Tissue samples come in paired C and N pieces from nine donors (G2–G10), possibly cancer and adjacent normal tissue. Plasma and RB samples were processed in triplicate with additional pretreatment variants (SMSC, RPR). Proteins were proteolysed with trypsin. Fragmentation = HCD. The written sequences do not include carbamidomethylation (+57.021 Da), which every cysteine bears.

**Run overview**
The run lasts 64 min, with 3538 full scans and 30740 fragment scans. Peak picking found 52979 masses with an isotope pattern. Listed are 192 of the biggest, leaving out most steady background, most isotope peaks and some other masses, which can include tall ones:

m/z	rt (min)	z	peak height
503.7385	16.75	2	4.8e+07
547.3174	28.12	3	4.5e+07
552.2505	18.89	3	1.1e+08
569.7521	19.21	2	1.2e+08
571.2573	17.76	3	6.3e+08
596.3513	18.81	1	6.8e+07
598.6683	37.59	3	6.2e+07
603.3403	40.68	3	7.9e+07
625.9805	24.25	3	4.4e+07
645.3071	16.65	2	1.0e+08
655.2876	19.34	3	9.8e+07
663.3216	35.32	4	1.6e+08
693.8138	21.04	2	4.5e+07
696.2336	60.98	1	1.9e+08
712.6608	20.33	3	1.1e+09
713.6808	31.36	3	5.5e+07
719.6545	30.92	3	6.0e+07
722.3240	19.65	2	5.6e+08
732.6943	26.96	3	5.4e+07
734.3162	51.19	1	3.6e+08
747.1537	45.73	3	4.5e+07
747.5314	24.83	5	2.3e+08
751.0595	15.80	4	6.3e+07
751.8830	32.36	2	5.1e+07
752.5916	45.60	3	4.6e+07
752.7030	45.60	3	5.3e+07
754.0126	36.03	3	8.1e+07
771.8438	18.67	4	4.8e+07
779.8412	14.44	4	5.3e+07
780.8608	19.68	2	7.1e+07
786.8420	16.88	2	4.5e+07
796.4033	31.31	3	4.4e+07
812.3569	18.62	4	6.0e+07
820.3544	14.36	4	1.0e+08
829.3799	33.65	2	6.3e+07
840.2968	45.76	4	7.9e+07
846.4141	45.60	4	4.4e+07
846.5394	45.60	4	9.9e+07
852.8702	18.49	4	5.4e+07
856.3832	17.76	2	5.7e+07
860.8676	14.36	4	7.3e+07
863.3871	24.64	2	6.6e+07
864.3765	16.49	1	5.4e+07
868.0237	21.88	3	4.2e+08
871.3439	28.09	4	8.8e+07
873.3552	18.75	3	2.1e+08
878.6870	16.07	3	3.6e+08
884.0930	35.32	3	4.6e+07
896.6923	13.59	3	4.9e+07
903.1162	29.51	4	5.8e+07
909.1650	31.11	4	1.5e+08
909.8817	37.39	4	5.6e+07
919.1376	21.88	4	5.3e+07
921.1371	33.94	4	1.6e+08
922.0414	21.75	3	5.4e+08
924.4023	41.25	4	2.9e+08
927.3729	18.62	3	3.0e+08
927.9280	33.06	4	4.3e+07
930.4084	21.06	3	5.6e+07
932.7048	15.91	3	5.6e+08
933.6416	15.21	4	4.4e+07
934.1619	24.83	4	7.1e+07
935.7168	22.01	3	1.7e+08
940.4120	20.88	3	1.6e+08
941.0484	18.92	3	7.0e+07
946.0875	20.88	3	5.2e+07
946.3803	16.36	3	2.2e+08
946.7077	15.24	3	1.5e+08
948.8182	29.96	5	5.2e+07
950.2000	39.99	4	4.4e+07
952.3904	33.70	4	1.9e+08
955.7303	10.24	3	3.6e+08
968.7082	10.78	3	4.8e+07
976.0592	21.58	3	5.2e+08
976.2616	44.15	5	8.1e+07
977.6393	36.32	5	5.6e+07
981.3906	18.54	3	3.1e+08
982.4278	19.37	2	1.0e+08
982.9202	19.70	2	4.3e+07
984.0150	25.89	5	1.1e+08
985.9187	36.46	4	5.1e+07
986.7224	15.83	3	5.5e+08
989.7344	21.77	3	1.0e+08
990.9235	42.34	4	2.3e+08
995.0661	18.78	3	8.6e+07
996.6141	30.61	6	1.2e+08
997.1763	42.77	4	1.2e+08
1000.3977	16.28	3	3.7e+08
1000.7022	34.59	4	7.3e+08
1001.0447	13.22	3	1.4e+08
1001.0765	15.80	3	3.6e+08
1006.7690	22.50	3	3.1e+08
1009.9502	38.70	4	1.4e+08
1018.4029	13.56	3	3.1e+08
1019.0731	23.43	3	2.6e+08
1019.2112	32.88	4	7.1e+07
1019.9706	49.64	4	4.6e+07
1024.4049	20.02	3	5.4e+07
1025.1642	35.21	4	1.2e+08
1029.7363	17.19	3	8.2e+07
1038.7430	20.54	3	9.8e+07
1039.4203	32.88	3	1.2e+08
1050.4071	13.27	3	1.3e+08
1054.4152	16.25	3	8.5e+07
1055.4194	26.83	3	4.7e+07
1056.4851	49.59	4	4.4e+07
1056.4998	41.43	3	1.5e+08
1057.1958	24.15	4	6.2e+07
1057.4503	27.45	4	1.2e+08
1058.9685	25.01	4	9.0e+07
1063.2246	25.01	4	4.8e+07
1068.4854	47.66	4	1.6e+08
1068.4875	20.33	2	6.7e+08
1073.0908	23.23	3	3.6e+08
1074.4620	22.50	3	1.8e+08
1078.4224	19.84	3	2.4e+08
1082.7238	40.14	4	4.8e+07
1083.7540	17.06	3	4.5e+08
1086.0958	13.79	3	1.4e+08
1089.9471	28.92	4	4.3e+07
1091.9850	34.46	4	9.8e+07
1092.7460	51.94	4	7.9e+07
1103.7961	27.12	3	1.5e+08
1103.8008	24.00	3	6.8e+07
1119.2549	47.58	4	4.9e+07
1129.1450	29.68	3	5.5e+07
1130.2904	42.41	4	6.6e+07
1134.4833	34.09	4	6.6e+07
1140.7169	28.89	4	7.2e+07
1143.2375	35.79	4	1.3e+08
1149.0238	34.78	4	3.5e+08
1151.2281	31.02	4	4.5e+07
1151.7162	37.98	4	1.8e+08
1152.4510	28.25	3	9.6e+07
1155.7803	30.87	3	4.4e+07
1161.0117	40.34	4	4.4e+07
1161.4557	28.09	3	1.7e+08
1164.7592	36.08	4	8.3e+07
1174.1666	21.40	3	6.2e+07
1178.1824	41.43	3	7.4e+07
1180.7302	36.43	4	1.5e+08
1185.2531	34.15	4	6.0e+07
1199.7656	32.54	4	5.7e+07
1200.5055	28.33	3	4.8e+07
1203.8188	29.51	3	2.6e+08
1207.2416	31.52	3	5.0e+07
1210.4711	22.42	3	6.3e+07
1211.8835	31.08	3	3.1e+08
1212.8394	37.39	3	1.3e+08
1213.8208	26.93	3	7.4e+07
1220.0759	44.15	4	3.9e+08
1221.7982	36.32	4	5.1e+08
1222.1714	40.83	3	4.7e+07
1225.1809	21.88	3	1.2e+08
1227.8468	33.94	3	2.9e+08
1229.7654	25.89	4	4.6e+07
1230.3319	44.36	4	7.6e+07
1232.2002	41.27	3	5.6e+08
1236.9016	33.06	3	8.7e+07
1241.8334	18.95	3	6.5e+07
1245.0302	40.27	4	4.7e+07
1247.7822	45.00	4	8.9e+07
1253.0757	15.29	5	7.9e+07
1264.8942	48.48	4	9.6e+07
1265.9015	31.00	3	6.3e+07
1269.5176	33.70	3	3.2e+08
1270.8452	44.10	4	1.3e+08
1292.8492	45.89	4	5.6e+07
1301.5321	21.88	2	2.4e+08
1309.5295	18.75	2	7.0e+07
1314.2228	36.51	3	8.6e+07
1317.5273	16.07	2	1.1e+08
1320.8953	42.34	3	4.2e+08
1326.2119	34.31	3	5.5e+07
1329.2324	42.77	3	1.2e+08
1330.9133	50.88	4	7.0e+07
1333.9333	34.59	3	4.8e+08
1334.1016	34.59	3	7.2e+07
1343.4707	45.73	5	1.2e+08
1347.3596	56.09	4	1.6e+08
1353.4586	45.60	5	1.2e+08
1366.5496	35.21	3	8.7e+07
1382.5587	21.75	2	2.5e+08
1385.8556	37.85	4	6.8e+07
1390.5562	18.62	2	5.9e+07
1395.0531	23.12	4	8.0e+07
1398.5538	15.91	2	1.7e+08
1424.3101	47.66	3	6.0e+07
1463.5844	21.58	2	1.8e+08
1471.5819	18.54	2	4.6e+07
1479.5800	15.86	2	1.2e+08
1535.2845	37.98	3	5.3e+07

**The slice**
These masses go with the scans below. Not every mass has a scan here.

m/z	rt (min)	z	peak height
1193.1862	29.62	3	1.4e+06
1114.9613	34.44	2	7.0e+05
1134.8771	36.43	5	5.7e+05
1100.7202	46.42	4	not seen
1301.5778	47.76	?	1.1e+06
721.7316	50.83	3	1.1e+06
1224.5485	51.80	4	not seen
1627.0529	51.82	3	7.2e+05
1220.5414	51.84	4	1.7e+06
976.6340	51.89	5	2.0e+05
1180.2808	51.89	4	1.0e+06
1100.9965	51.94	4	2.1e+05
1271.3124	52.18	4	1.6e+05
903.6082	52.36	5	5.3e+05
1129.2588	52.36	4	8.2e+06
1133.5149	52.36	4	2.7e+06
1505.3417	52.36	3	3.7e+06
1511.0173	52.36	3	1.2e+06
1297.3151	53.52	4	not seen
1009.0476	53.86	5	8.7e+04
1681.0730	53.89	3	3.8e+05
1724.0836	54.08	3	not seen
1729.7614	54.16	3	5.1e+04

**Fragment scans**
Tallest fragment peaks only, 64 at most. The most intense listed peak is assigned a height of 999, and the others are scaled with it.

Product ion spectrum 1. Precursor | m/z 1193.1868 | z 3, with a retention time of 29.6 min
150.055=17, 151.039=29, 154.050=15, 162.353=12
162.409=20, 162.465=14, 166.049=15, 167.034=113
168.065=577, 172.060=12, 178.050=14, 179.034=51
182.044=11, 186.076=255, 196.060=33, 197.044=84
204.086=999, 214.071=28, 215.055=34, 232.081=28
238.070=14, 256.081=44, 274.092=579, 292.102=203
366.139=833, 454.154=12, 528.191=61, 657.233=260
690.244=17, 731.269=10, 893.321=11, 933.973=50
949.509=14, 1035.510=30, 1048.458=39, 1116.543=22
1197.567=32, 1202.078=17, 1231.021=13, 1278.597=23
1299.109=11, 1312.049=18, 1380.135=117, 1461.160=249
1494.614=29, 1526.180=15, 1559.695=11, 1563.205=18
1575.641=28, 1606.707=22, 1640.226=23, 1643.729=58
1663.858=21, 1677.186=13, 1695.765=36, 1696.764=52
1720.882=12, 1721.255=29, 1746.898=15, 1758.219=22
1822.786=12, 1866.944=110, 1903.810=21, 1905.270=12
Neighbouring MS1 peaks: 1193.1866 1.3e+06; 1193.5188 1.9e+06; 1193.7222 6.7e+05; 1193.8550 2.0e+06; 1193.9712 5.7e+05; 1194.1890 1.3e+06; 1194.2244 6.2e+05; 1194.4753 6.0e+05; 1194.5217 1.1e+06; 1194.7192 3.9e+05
Explained peaks: none
Putative IDs: not identified

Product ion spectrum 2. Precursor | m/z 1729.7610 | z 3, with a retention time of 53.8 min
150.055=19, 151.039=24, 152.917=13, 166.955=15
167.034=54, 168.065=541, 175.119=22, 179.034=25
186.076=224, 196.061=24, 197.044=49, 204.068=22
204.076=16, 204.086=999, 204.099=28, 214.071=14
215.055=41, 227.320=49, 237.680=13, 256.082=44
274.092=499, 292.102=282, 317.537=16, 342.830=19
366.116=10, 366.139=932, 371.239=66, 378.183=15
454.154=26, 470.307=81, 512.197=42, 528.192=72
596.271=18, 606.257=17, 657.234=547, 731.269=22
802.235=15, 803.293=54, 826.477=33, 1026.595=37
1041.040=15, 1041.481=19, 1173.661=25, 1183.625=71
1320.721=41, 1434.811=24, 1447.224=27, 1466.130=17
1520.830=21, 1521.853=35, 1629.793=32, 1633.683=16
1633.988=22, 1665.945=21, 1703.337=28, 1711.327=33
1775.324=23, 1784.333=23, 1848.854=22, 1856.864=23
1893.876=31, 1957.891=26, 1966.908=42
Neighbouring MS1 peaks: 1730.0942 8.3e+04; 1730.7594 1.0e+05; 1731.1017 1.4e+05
Explained peaks:
y1: 175.119
y3: 371.239
y4: 470.307
y7: 826.477
y9: 1026.595
y10: 1173.661
y11: 1320.721
HexNAc-2H2O oxonium: 168.065
HexNAc-H2O oxonium: 186.076
HexNAc oxonium: 204.086
NeuAc-H2O oxonium: 274.092
NeuAc oxonium: 292.102
HexHexNAc oxonium: 366.139
HexHexNAcFuc oxonium: 512.197
Hex2HexNAc oxonium: 528.192
HexHexNAcNeuAc oxonium: 657.234
Y1++: 1183.625
Y4++: 1447.224
Putative IDs:
  VSNQTLSLFFTVLQDVPVR with an N-glycan of about 3024 Da, composition not settled, 0.90

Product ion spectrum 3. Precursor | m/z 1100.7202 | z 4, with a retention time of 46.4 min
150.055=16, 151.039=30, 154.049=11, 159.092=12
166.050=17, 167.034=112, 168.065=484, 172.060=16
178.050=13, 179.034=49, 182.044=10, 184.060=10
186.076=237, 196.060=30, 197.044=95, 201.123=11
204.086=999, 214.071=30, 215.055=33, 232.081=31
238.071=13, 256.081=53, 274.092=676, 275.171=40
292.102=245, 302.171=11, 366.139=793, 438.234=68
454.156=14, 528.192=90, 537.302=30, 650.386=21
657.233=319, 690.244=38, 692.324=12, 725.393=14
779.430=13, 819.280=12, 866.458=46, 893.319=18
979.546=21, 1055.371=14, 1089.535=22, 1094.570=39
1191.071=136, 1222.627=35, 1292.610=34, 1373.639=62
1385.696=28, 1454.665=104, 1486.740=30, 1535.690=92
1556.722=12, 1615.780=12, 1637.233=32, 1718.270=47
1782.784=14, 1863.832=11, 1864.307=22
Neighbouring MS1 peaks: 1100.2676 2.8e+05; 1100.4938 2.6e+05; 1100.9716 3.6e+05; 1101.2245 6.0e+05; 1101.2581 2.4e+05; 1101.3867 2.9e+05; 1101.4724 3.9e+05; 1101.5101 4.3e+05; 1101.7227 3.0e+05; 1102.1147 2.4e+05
Explained peaks:
y3: 275.171
y4: 438.234
y5: 537.302
y6: 650.386
y7: 779.430
y8: 866.458
y9: 979.546
y10: 1094.570
y11: 1222.627
y12: 1385.696
y13: 1486.740
y14: 1615.780
b2: 201.123
b3: 302.171
b6: 692.324
HexNAc-2H2O oxonium: 168.065
HexNAc-H2O oxonium: 186.076
HexNAc oxonium: 204.086
NeuAc-H2O oxonium: 274.092
NeuAc oxonium: 292.102
HexHexNAc oxonium: 366.139
Hex2HexNAc oxonium: 528.192
HexHexNAcNeuAc oxonium: 657.233
Y0++: 1089.535
Y1++: 1191.071
Y2++: 1292.610
Y3++: 1373.639
Y4++: 1454.665
Y5++: 1535.690
Putative IDs:
  SLTFNETYQDISELVYGAK carrying about 2222 Da of N-glycan of unsettled composition, 0.90

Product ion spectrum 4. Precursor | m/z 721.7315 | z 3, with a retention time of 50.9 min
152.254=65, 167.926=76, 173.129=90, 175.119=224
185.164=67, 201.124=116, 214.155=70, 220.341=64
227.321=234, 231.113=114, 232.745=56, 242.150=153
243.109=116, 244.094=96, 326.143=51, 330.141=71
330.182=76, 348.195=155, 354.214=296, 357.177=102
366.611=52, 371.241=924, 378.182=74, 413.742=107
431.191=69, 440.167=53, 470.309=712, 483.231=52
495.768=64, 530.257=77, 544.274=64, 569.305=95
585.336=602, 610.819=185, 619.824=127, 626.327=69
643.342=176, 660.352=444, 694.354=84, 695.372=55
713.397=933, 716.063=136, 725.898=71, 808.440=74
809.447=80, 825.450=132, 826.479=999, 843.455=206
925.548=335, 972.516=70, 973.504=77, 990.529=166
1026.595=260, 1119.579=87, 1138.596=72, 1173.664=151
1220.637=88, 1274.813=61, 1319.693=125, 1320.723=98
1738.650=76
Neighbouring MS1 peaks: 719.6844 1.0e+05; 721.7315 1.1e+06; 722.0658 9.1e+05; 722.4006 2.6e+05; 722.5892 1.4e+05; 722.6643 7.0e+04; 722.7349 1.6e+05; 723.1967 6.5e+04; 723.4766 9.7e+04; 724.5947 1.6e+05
Explained peaks:
y1: 175.119
y3: 371.241
y4: 470.309
y5: 585.336
y6: 713.397
y7: 826.479
y7++: 413.742
y8: 925.548
y9: 1026.595
y10: 1173.664
y11: 1320.723
b5: 530.257
b6: 643.342
b8: 843.455
b9: 990.529
y3-NH3: 354.214
y6-H2O++: 348.195
y7-NH3: 809.447
b8-H2O: 825.450
b9-H2O: 972.516
b9-NH3: 973.504
b10-H2O: 1119.579
b11-H2O: 1220.637
b12-H2O: 1319.693
precursor-NH3+++: 716.063
int(LS-CO): 173.129
int(LS): 201.124
int(LQ-CO): 214.155
int(LQ): 242.150
int(NQ): 243.109
int(QD): 244.094
int(SNQ): 330.141
int(LQD): 357.177
int(SNQT): 431.191
Putative IDs:
  VSNQTLSLFFTVLQDVPVR, 0.99

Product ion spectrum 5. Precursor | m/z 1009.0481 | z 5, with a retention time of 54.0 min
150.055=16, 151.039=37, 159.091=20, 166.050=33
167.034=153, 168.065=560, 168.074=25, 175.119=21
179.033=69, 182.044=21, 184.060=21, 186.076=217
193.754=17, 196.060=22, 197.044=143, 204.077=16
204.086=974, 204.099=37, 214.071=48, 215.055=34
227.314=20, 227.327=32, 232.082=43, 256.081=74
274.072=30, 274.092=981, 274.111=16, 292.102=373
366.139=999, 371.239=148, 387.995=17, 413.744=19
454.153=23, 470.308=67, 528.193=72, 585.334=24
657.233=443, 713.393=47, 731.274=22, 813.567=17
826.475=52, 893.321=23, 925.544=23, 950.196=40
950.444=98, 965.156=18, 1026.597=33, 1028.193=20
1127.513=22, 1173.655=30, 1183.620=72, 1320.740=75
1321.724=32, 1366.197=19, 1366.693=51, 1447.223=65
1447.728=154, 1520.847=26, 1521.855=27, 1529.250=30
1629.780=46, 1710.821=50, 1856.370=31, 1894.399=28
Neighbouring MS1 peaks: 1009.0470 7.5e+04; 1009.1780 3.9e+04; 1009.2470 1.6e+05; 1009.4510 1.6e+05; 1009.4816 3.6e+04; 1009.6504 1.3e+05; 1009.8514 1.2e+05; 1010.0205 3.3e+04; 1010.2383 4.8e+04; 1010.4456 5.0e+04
Explained peaks:
y1: 175.119
y3: 371.239
y4: 470.308
y5: 585.334
y6: 713.393
y7: 826.475
y7++: 413.744
y8: 925.544
y9: 1026.597
y10: 1173.655
y11: 1320.740
y13: 1520.847
HexNAc-2H2O oxonium: 168.065
HexNAc-H2O oxonium: 186.076
HexNAc oxonium: 204.086
NeuAc-H2O oxonium: 274.092
NeuAc oxonium: 292.102
HexHexNAc oxonium: 366.139
Hex2HexNAc oxonium: 528.193
HexHexNAcNeuAc oxonium: 657.233
Y4+++: 965.156
Y1++: 1183.620
Y3++: 1366.197
Y4++: 1447.223
Y3++ isotope: 1366.693
Y4++ isotope: 1447.728
y13 isotope: 1521.855
Putative IDs:
  VSNQTLSLFFTVLQDVPVR carrying about 2878 Da of N-glycan of unsettled composition, 0.90

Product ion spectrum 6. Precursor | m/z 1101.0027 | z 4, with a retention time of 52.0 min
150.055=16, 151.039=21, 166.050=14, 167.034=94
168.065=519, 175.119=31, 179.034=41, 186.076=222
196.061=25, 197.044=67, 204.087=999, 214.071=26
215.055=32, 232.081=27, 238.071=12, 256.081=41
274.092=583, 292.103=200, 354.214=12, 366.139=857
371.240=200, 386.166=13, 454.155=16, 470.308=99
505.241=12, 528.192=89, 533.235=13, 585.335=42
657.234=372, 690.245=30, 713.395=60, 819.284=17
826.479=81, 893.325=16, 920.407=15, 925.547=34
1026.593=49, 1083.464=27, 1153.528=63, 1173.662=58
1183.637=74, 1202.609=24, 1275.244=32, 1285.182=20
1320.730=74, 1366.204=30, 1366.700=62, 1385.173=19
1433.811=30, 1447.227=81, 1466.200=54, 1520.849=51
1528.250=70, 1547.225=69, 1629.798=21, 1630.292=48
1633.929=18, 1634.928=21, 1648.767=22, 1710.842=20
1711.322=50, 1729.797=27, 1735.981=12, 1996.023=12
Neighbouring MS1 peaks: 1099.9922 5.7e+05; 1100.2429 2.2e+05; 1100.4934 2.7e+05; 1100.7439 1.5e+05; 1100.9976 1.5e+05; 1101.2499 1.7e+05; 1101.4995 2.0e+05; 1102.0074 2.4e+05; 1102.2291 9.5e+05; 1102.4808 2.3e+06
Explained peaks:
y1: 175.119
y3: 371.240
y4: 470.308
y5: 585.335
y6: 713.395
y7: 826.479
y8: 925.547
y9: 1026.593
y10: 1173.662
y11: 1320.730
y12: 1433.811
y13: 1520.849
y14: 1633.929
y3-NH3: 354.214
HexNAc-2H2O oxonium: 168.065
HexNAc-H2O oxonium: 186.076
HexNAc oxonium: 204.087
NeuAc-H2O oxonium: 274.092
NeuAc oxonium: 292.103
HexHexNAc oxonium: 366.139
Hex2HexNAc oxonium: 528.192
HexHexNAcNeuAc oxonium: 657.234
Y1++: 1183.637
Y2++: 1285.182
Y3++: 1366.204
Y4++: 1447.227
Y5++: 1528.250
Y3++ isotope: 1366.700
y14 isotope: 1634.928
Putative IDs:
  VSN[+2237.7827]QTLSLFFTVLQDVPVR, 0.90

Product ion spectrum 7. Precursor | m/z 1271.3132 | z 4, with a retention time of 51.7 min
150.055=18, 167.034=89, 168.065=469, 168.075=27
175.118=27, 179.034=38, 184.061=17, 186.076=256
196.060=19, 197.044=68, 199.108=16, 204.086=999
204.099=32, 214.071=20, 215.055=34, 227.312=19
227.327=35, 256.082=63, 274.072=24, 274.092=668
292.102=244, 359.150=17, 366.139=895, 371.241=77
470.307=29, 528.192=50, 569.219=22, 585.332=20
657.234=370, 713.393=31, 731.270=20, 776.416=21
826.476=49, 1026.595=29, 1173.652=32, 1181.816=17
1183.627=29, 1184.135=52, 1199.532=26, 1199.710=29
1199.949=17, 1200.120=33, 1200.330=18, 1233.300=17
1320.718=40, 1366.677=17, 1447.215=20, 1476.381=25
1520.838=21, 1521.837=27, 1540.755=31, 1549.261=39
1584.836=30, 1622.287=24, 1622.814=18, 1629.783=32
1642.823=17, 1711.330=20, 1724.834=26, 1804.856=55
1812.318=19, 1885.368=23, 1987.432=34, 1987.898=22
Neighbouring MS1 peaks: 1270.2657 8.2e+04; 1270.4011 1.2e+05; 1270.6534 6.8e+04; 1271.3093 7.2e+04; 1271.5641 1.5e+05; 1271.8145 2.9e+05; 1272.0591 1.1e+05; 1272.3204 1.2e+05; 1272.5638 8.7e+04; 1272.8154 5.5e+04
Explained peaks:
y1: 175.118
y3: 371.241
y4: 470.307
y5: 585.332
y6: 713.393
y7: 826.476
y9: 1026.595
y10: 1173.652
y11: 1320.718
y13: 1520.838
HexNAc-2H2O oxonium: 168.065
HexNAc-H2O oxonium: 186.076
HexNAc oxonium: 204.086
NeuAc-H2O oxonium: 274.092
NeuAc oxonium: 292.102
HexHexNAc oxonium: 366.139
Hex2HexNAc oxonium: 528.192
HexHexNAcNeuAc oxonium: 657.234
Y1++: 1183.627
Y4++: 1447.215
Y1++ isotope: 1184.135
y13 isotope: 1521.837
Putative IDs:
  VSNQTLSLFFTVLQDVPVR with an N-glycan of about 2919 Da, composition not settled, 0.90

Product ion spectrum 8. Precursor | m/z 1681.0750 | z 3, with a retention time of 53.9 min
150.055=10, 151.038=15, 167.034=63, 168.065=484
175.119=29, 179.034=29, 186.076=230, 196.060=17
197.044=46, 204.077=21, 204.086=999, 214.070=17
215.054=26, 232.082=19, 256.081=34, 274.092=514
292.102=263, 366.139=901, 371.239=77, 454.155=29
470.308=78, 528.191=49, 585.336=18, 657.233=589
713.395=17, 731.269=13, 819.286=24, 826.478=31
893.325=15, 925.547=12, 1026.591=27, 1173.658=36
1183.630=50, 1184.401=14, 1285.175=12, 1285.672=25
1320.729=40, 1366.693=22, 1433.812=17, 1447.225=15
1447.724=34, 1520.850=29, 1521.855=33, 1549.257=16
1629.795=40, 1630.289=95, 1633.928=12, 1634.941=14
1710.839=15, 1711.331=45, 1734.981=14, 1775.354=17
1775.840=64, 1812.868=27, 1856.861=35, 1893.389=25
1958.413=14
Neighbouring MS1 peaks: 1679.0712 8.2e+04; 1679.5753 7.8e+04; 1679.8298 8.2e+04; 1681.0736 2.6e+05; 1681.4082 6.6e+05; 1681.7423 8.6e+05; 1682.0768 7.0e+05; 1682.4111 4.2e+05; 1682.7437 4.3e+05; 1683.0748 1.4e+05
Explained peaks:
y1: 175.119
y3: 371.239
y4: 470.308
y5: 585.336
y6: 713.395
y7: 826.478
y8: 925.547
y9: 1026.591
y10: 1173.658
y11: 1320.729
y12: 1433.812
y13: 1520.850
y14: 1633.928
y15: 1734.981
HexNAc-2H2O oxonium: 168.065
HexNAc-H2O oxonium: 186.076
HexNAc oxonium: 204.086
NeuAc-H2O oxonium: 274.092
NeuAc oxonium: 292.102
HexHexNAc oxonium: 366.139
Hex2HexNAc oxonium: 528.191
HexHexNAcNeuAc oxonium: 657.233
Y1++: 1183.630
Y2++: 1285.175
Y4++: 1447.225
Y2++ isotope: 1285.672
Y4++ isotope: 1447.724
y13 isotope: 1521.855
y14 isotope: 1634.941
Putative IDs:
  VSNQTLSLFFTVLQDVPVR with an N-glycan of about 2878 Da, composition not settled, 0.90

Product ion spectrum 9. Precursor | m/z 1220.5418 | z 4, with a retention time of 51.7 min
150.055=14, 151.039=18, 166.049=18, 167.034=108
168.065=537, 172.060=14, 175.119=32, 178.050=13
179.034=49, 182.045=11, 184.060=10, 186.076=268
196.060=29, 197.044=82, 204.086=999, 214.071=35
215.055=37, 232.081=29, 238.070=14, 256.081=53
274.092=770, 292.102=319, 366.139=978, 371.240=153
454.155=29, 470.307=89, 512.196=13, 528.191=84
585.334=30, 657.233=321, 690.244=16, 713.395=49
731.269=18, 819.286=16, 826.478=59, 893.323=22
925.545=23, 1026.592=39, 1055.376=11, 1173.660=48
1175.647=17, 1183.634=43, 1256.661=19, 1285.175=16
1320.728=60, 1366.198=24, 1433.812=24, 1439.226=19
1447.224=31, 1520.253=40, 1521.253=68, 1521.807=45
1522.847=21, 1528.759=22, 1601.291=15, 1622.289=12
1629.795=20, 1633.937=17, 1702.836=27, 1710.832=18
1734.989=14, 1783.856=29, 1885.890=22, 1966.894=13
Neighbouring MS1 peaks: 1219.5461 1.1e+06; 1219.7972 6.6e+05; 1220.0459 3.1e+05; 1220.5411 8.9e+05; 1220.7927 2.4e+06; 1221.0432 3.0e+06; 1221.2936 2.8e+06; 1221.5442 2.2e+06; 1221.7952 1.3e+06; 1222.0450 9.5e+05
Explained peaks:
y1: 175.119
y3: 371.240
y4: 470.307
y5: 585.334
y6: 713.395
y7: 826.478
y8: 925.545
y9: 1026.592
y10: 1173.660
y11: 1320.728
y12: 1433.812
y14: 1633.937
y15: 1734.989
HexNAc-2H2O oxonium: 168.065
HexNAc-H2O oxonium: 186.076
HexNAc oxonium: 204.086
NeuAc-H2O oxonium: 274.092
NeuAc oxonium: 292.102
HexHexNAc oxonium: 366.139
HexHexNAcFuc oxonium: 512.196
Hex2HexNAc oxonium: 528.191
HexHexNAcNeuAc oxonium: 657.233
Y1++: 1183.634
Y1+Fuc++: 1256.661
Y2++: 1285.175
Y3++: 1366.198
Y4++: 1447.224
Putative IDs:
  VSN[+2715.9626]QTLSLFFTVLQDVPVR, 0.90

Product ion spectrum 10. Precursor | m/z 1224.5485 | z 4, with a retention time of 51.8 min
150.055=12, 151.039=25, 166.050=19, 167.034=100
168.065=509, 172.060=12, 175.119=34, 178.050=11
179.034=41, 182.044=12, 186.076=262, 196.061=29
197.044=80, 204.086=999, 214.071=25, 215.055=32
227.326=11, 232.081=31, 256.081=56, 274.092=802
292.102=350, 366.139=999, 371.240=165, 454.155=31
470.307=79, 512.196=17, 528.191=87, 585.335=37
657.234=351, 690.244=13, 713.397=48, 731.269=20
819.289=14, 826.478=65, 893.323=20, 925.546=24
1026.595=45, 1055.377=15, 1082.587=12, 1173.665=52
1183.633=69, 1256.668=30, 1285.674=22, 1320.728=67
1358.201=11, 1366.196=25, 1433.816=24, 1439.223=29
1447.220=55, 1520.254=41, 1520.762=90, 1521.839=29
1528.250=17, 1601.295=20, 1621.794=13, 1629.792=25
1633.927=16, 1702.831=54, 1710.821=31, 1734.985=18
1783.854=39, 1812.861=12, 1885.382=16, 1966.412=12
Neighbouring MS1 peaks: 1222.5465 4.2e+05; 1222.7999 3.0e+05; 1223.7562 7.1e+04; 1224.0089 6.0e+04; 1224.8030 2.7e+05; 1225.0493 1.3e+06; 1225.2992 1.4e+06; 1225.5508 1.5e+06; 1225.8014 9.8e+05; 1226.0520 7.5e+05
Explained peaks:
y1: 175.119
y3: 371.240
y4: 470.307
y5: 585.335
y6: 713.397
y7: 826.478
y8: 925.546
y9: 1026.595
y10: 1173.665
y11: 1320.728
y12: 1433.816
y14: 1633.927
y15: 1734.985
HexNAc-2H2O oxonium: 168.065
HexNAc-H2O oxonium: 186.076
HexNAc oxonium: 204.086
NeuAc-H2O oxonium: 274.092
NeuAc oxonium: 292.102
HexHexNAc oxonium: 366.139
Hex2HexNAc oxonium: 528.191
HexHexNAcNeuAc oxonium: 657.234
Y1++: 1183.633
Y3++: 1366.196
Y4++: 1447.220
Y5++: 1528.250
Putative IDs:
  VSNQTLSLFFTVLQDVPVR carrying about 2732 Da of N-glycan of unsettled composition, 0.90

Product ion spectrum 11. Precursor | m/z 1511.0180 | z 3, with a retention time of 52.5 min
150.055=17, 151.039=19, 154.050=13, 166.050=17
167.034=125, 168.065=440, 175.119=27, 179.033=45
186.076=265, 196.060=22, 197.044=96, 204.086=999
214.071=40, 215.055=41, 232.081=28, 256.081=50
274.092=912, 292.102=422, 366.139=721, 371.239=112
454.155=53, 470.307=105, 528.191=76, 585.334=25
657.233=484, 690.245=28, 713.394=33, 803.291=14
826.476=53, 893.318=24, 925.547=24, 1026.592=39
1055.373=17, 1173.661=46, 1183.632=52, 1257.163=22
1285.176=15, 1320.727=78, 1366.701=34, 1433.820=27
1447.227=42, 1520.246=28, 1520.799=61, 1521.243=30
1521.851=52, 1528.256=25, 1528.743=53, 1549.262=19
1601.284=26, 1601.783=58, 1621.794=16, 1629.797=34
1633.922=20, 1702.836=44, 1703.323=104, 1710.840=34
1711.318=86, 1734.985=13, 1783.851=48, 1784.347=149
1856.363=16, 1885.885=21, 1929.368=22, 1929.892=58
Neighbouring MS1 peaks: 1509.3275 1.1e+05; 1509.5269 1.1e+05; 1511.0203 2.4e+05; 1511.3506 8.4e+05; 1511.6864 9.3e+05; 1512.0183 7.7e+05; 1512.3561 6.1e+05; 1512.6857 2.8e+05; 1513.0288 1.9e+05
Explained peaks:
y1: 175.119
y3: 371.239
y4: 470.307
y5: 585.334
y6: 713.394
y7: 826.476
y8: 925.547
y9: 1026.592
y10: 1173.661
y11: 1320.727
y12: 1433.820
y14: 1633.922
y15: 1734.985
HexNAc-2H2O oxonium: 168.065
HexNAc-H2O oxonium: 186.076
HexNAc oxonium: 204.086
NeuAc-H2O oxonium: 274.092
NeuAc oxonium: 292.102
HexHexNAc oxonium: 366.139
Hex2HexNAc oxonium: 528.191
HexHexNAcNeuAc oxonium: 657.233
Y1++: 1183.632
Y2++: 1285.176
Y4++: 1447.227
Y5++: 1528.256
Putative IDs:
  VSNQTLSLFFTVLQDVPVR with an N-glycan of about 2368 Da, composition not settled, 0.90

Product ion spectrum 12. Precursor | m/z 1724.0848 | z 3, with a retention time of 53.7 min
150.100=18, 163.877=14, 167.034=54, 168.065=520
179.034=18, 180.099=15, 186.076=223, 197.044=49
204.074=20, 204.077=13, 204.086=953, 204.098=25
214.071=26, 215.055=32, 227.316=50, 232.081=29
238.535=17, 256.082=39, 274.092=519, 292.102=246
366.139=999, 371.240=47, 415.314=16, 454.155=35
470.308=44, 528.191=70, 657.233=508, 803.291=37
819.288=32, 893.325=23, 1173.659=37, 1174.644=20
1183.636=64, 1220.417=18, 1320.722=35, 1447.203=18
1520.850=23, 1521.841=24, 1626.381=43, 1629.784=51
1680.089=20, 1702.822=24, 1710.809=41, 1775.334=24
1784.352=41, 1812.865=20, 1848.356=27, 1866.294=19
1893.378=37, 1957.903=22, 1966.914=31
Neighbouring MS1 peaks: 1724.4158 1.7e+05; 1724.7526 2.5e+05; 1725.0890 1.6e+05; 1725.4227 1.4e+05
Explained peaks: none
Putative IDs: no confident match

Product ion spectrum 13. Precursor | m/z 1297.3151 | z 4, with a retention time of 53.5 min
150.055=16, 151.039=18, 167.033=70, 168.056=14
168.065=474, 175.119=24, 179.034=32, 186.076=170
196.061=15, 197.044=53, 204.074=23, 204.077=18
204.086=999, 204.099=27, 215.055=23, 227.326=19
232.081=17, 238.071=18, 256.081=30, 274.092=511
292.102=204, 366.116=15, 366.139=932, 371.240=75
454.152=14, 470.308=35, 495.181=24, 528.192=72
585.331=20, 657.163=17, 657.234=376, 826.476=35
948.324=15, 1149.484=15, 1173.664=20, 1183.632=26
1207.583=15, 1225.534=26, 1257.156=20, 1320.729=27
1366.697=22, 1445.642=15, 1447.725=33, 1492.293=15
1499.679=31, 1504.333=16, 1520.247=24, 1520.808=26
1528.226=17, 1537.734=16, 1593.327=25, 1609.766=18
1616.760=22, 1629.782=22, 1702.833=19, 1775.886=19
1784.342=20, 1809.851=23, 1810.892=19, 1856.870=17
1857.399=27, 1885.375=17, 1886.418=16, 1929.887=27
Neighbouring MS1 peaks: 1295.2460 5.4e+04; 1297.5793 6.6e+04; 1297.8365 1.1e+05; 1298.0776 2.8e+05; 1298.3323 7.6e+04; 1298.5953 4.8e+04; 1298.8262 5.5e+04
Explained peaks: none
Putative IDs: none found

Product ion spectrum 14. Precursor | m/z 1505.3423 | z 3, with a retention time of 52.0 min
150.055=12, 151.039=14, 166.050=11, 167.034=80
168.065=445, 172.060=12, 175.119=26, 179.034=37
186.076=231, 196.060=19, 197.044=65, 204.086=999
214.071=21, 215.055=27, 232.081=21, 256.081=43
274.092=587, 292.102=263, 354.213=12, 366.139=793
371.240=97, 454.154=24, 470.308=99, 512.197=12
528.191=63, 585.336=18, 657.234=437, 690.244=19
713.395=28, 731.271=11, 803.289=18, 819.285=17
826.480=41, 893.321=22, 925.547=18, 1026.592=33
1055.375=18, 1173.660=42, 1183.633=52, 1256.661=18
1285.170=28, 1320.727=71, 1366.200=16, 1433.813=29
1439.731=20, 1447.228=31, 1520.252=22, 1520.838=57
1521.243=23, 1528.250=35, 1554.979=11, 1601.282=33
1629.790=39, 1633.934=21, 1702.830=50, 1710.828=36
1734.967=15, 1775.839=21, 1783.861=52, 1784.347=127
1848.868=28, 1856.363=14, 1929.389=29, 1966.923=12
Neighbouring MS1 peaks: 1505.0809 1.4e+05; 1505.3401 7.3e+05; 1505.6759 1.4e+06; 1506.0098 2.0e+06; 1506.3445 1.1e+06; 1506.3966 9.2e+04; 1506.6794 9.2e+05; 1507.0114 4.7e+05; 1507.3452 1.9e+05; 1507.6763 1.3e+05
Explained peaks:
y1: 175.119
y3: 371.240
y4: 470.308
y5: 585.336
y6: 713.395
y7: 826.480
y8: 925.547
y9: 1026.592
y10: 1173.660
y11: 1320.727
y12: 1433.813
y13: 1520.838
y14: 1633.934
y15: 1734.967
y3-NH3: 354.213
HexNAc-2H2O oxonium: 168.065
HexNAc-H2O oxonium: 186.076
HexNAc oxonium: 204.086
NeuAc-H2O oxonium: 274.092
NeuAc oxonium: 292.102
HexHexNAc oxonium: 366.139
HexHexNAcFuc oxonium: 512.197
Hex2HexNAc oxonium: 528.191
HexHexNAcNeuAc oxonium: 657.234
Y1++: 1183.633
Y1+Fuc++: 1256.661
Y2++: 1285.170
Y3++: 1366.200
Y4++: 1447.228
Y5++: 1528.250
Putative IDs:
  VSN[+2350.8304]QTLSLFFTVLQDVPVR, 0.90

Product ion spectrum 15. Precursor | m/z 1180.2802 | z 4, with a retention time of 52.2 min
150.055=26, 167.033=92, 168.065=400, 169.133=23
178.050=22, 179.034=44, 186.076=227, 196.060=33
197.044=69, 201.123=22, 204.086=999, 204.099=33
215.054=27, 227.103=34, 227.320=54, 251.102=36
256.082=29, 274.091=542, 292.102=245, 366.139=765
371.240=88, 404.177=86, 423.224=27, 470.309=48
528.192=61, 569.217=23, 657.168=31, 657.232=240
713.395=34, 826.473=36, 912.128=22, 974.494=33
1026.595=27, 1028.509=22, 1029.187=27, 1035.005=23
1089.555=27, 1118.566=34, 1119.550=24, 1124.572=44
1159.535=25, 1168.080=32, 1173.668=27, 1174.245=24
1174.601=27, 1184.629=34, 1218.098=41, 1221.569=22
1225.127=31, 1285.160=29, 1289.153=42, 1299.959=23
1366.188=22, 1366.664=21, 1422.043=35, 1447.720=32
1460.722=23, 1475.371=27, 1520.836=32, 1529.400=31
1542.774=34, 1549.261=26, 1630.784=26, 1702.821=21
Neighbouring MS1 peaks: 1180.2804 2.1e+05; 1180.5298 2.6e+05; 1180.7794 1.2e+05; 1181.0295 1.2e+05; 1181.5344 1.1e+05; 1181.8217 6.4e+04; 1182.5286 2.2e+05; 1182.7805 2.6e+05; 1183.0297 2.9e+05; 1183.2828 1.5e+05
Explained peaks: none
Putative IDs: no reliable match

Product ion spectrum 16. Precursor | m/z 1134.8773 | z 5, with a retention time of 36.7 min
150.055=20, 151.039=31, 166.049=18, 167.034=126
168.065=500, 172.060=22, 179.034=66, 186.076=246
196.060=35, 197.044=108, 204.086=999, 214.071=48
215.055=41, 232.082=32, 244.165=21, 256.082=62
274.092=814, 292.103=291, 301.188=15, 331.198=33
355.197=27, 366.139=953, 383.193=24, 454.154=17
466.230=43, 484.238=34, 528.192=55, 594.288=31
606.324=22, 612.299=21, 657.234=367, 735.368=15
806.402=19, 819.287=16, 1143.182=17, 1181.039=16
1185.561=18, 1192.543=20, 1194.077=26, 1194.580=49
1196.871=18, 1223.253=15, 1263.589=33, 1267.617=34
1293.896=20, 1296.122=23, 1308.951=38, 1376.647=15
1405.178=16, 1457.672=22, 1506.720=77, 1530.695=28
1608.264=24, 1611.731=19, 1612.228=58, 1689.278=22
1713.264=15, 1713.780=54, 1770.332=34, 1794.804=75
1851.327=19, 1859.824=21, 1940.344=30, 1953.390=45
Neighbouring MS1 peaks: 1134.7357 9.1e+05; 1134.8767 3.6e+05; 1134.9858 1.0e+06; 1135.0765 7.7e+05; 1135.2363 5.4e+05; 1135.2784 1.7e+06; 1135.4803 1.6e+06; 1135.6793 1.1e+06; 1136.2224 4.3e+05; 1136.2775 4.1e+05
Explained peaks:
y2: 244.165
y3: 331.198
y5: 606.324
y6: 735.368
y7: 806.402
y10: 1192.543
y11: 1263.589
y21++: 1185.561
HexNAc-2H2O oxonium: 168.065
HexNAc-H2O oxonium: 186.076
HexNAc oxonium: 204.086
NeuAc-H2O oxonium: 274.092
NeuAc oxonium: 292.103
HexHexNAc oxonium: 366.139
Hex2HexNAc oxonium: 528.192
HexHexNAcNeuAc oxonium: 657.234
Y0++: 1405.178
Y1++: 1506.720
Y2++: 1608.264
Y3++: 1689.278
Y5++: 1851.327
Putative IDs:
  LPTQN[+2861.0001]ITFQTESSVAEQEAEFQSPK, 0.90

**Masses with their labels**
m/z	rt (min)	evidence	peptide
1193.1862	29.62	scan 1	unknown
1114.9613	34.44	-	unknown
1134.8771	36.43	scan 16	LPTQN[+2861.0001]ITFQTESSVAEQEAEFQSPK
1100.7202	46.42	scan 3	SLTFNETYQDISELVYGAK with an N-glycan of about 2222 Da, composition not settled
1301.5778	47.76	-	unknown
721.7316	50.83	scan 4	VSNQTLSLFFTVLQDVPVR
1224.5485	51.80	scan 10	VSNQTLSLFFTVLQDVPVR plus an N-glycan near 2732 Da; its composition is open
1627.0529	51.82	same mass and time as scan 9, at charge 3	VSN[+2715.9626]QTLSLFFTVLQDVPVR
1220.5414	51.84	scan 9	VSN[+2715.9626]QTLSLFFTVLQDVPVR
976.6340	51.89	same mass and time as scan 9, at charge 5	VSN[+2715.9626]QTLSLFFTVLQDVPVR
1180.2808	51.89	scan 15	unknown
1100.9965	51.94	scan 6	VSN[+2237.7827]QTLSLFFTVLQDVPVR
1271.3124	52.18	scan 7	VSNQTLSLFFTVLQDVPVR with an N-glycan of about 2919 Da, composition not settled
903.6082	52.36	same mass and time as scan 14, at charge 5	VSN[+2350.8304]QTLSLFFTVLQDVPVR
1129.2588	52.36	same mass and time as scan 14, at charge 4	VSN[+2350.8304]QTLSLFFTVLQDVPVR
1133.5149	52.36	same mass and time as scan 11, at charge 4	VSNQTLSLFFTVLQDVPVR plus an N-glycan near 2368 Da; its composition is open
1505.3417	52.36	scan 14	VSN[+2350.8304]QTLSLFFTVLQDVPVR
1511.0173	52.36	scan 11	VSNQTLSLFFTVLQDVPVR, glycosylated (about 2368 Da of glycan, composition uncertain)
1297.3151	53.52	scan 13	unknown
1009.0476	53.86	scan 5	VSNQTLSLFFTVLQDVPVR, glycosylated (about 2878 Da of glycan, composition uncertain)
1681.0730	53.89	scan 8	VSNQTLSLFFTVLQDVPVR with an N-glycan of about 2878 Da, composition not settled
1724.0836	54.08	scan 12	unknown
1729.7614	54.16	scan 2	VSNQTLSLFFTVLQDVPVR with an N-glycan of about 3024 Da, composition not settled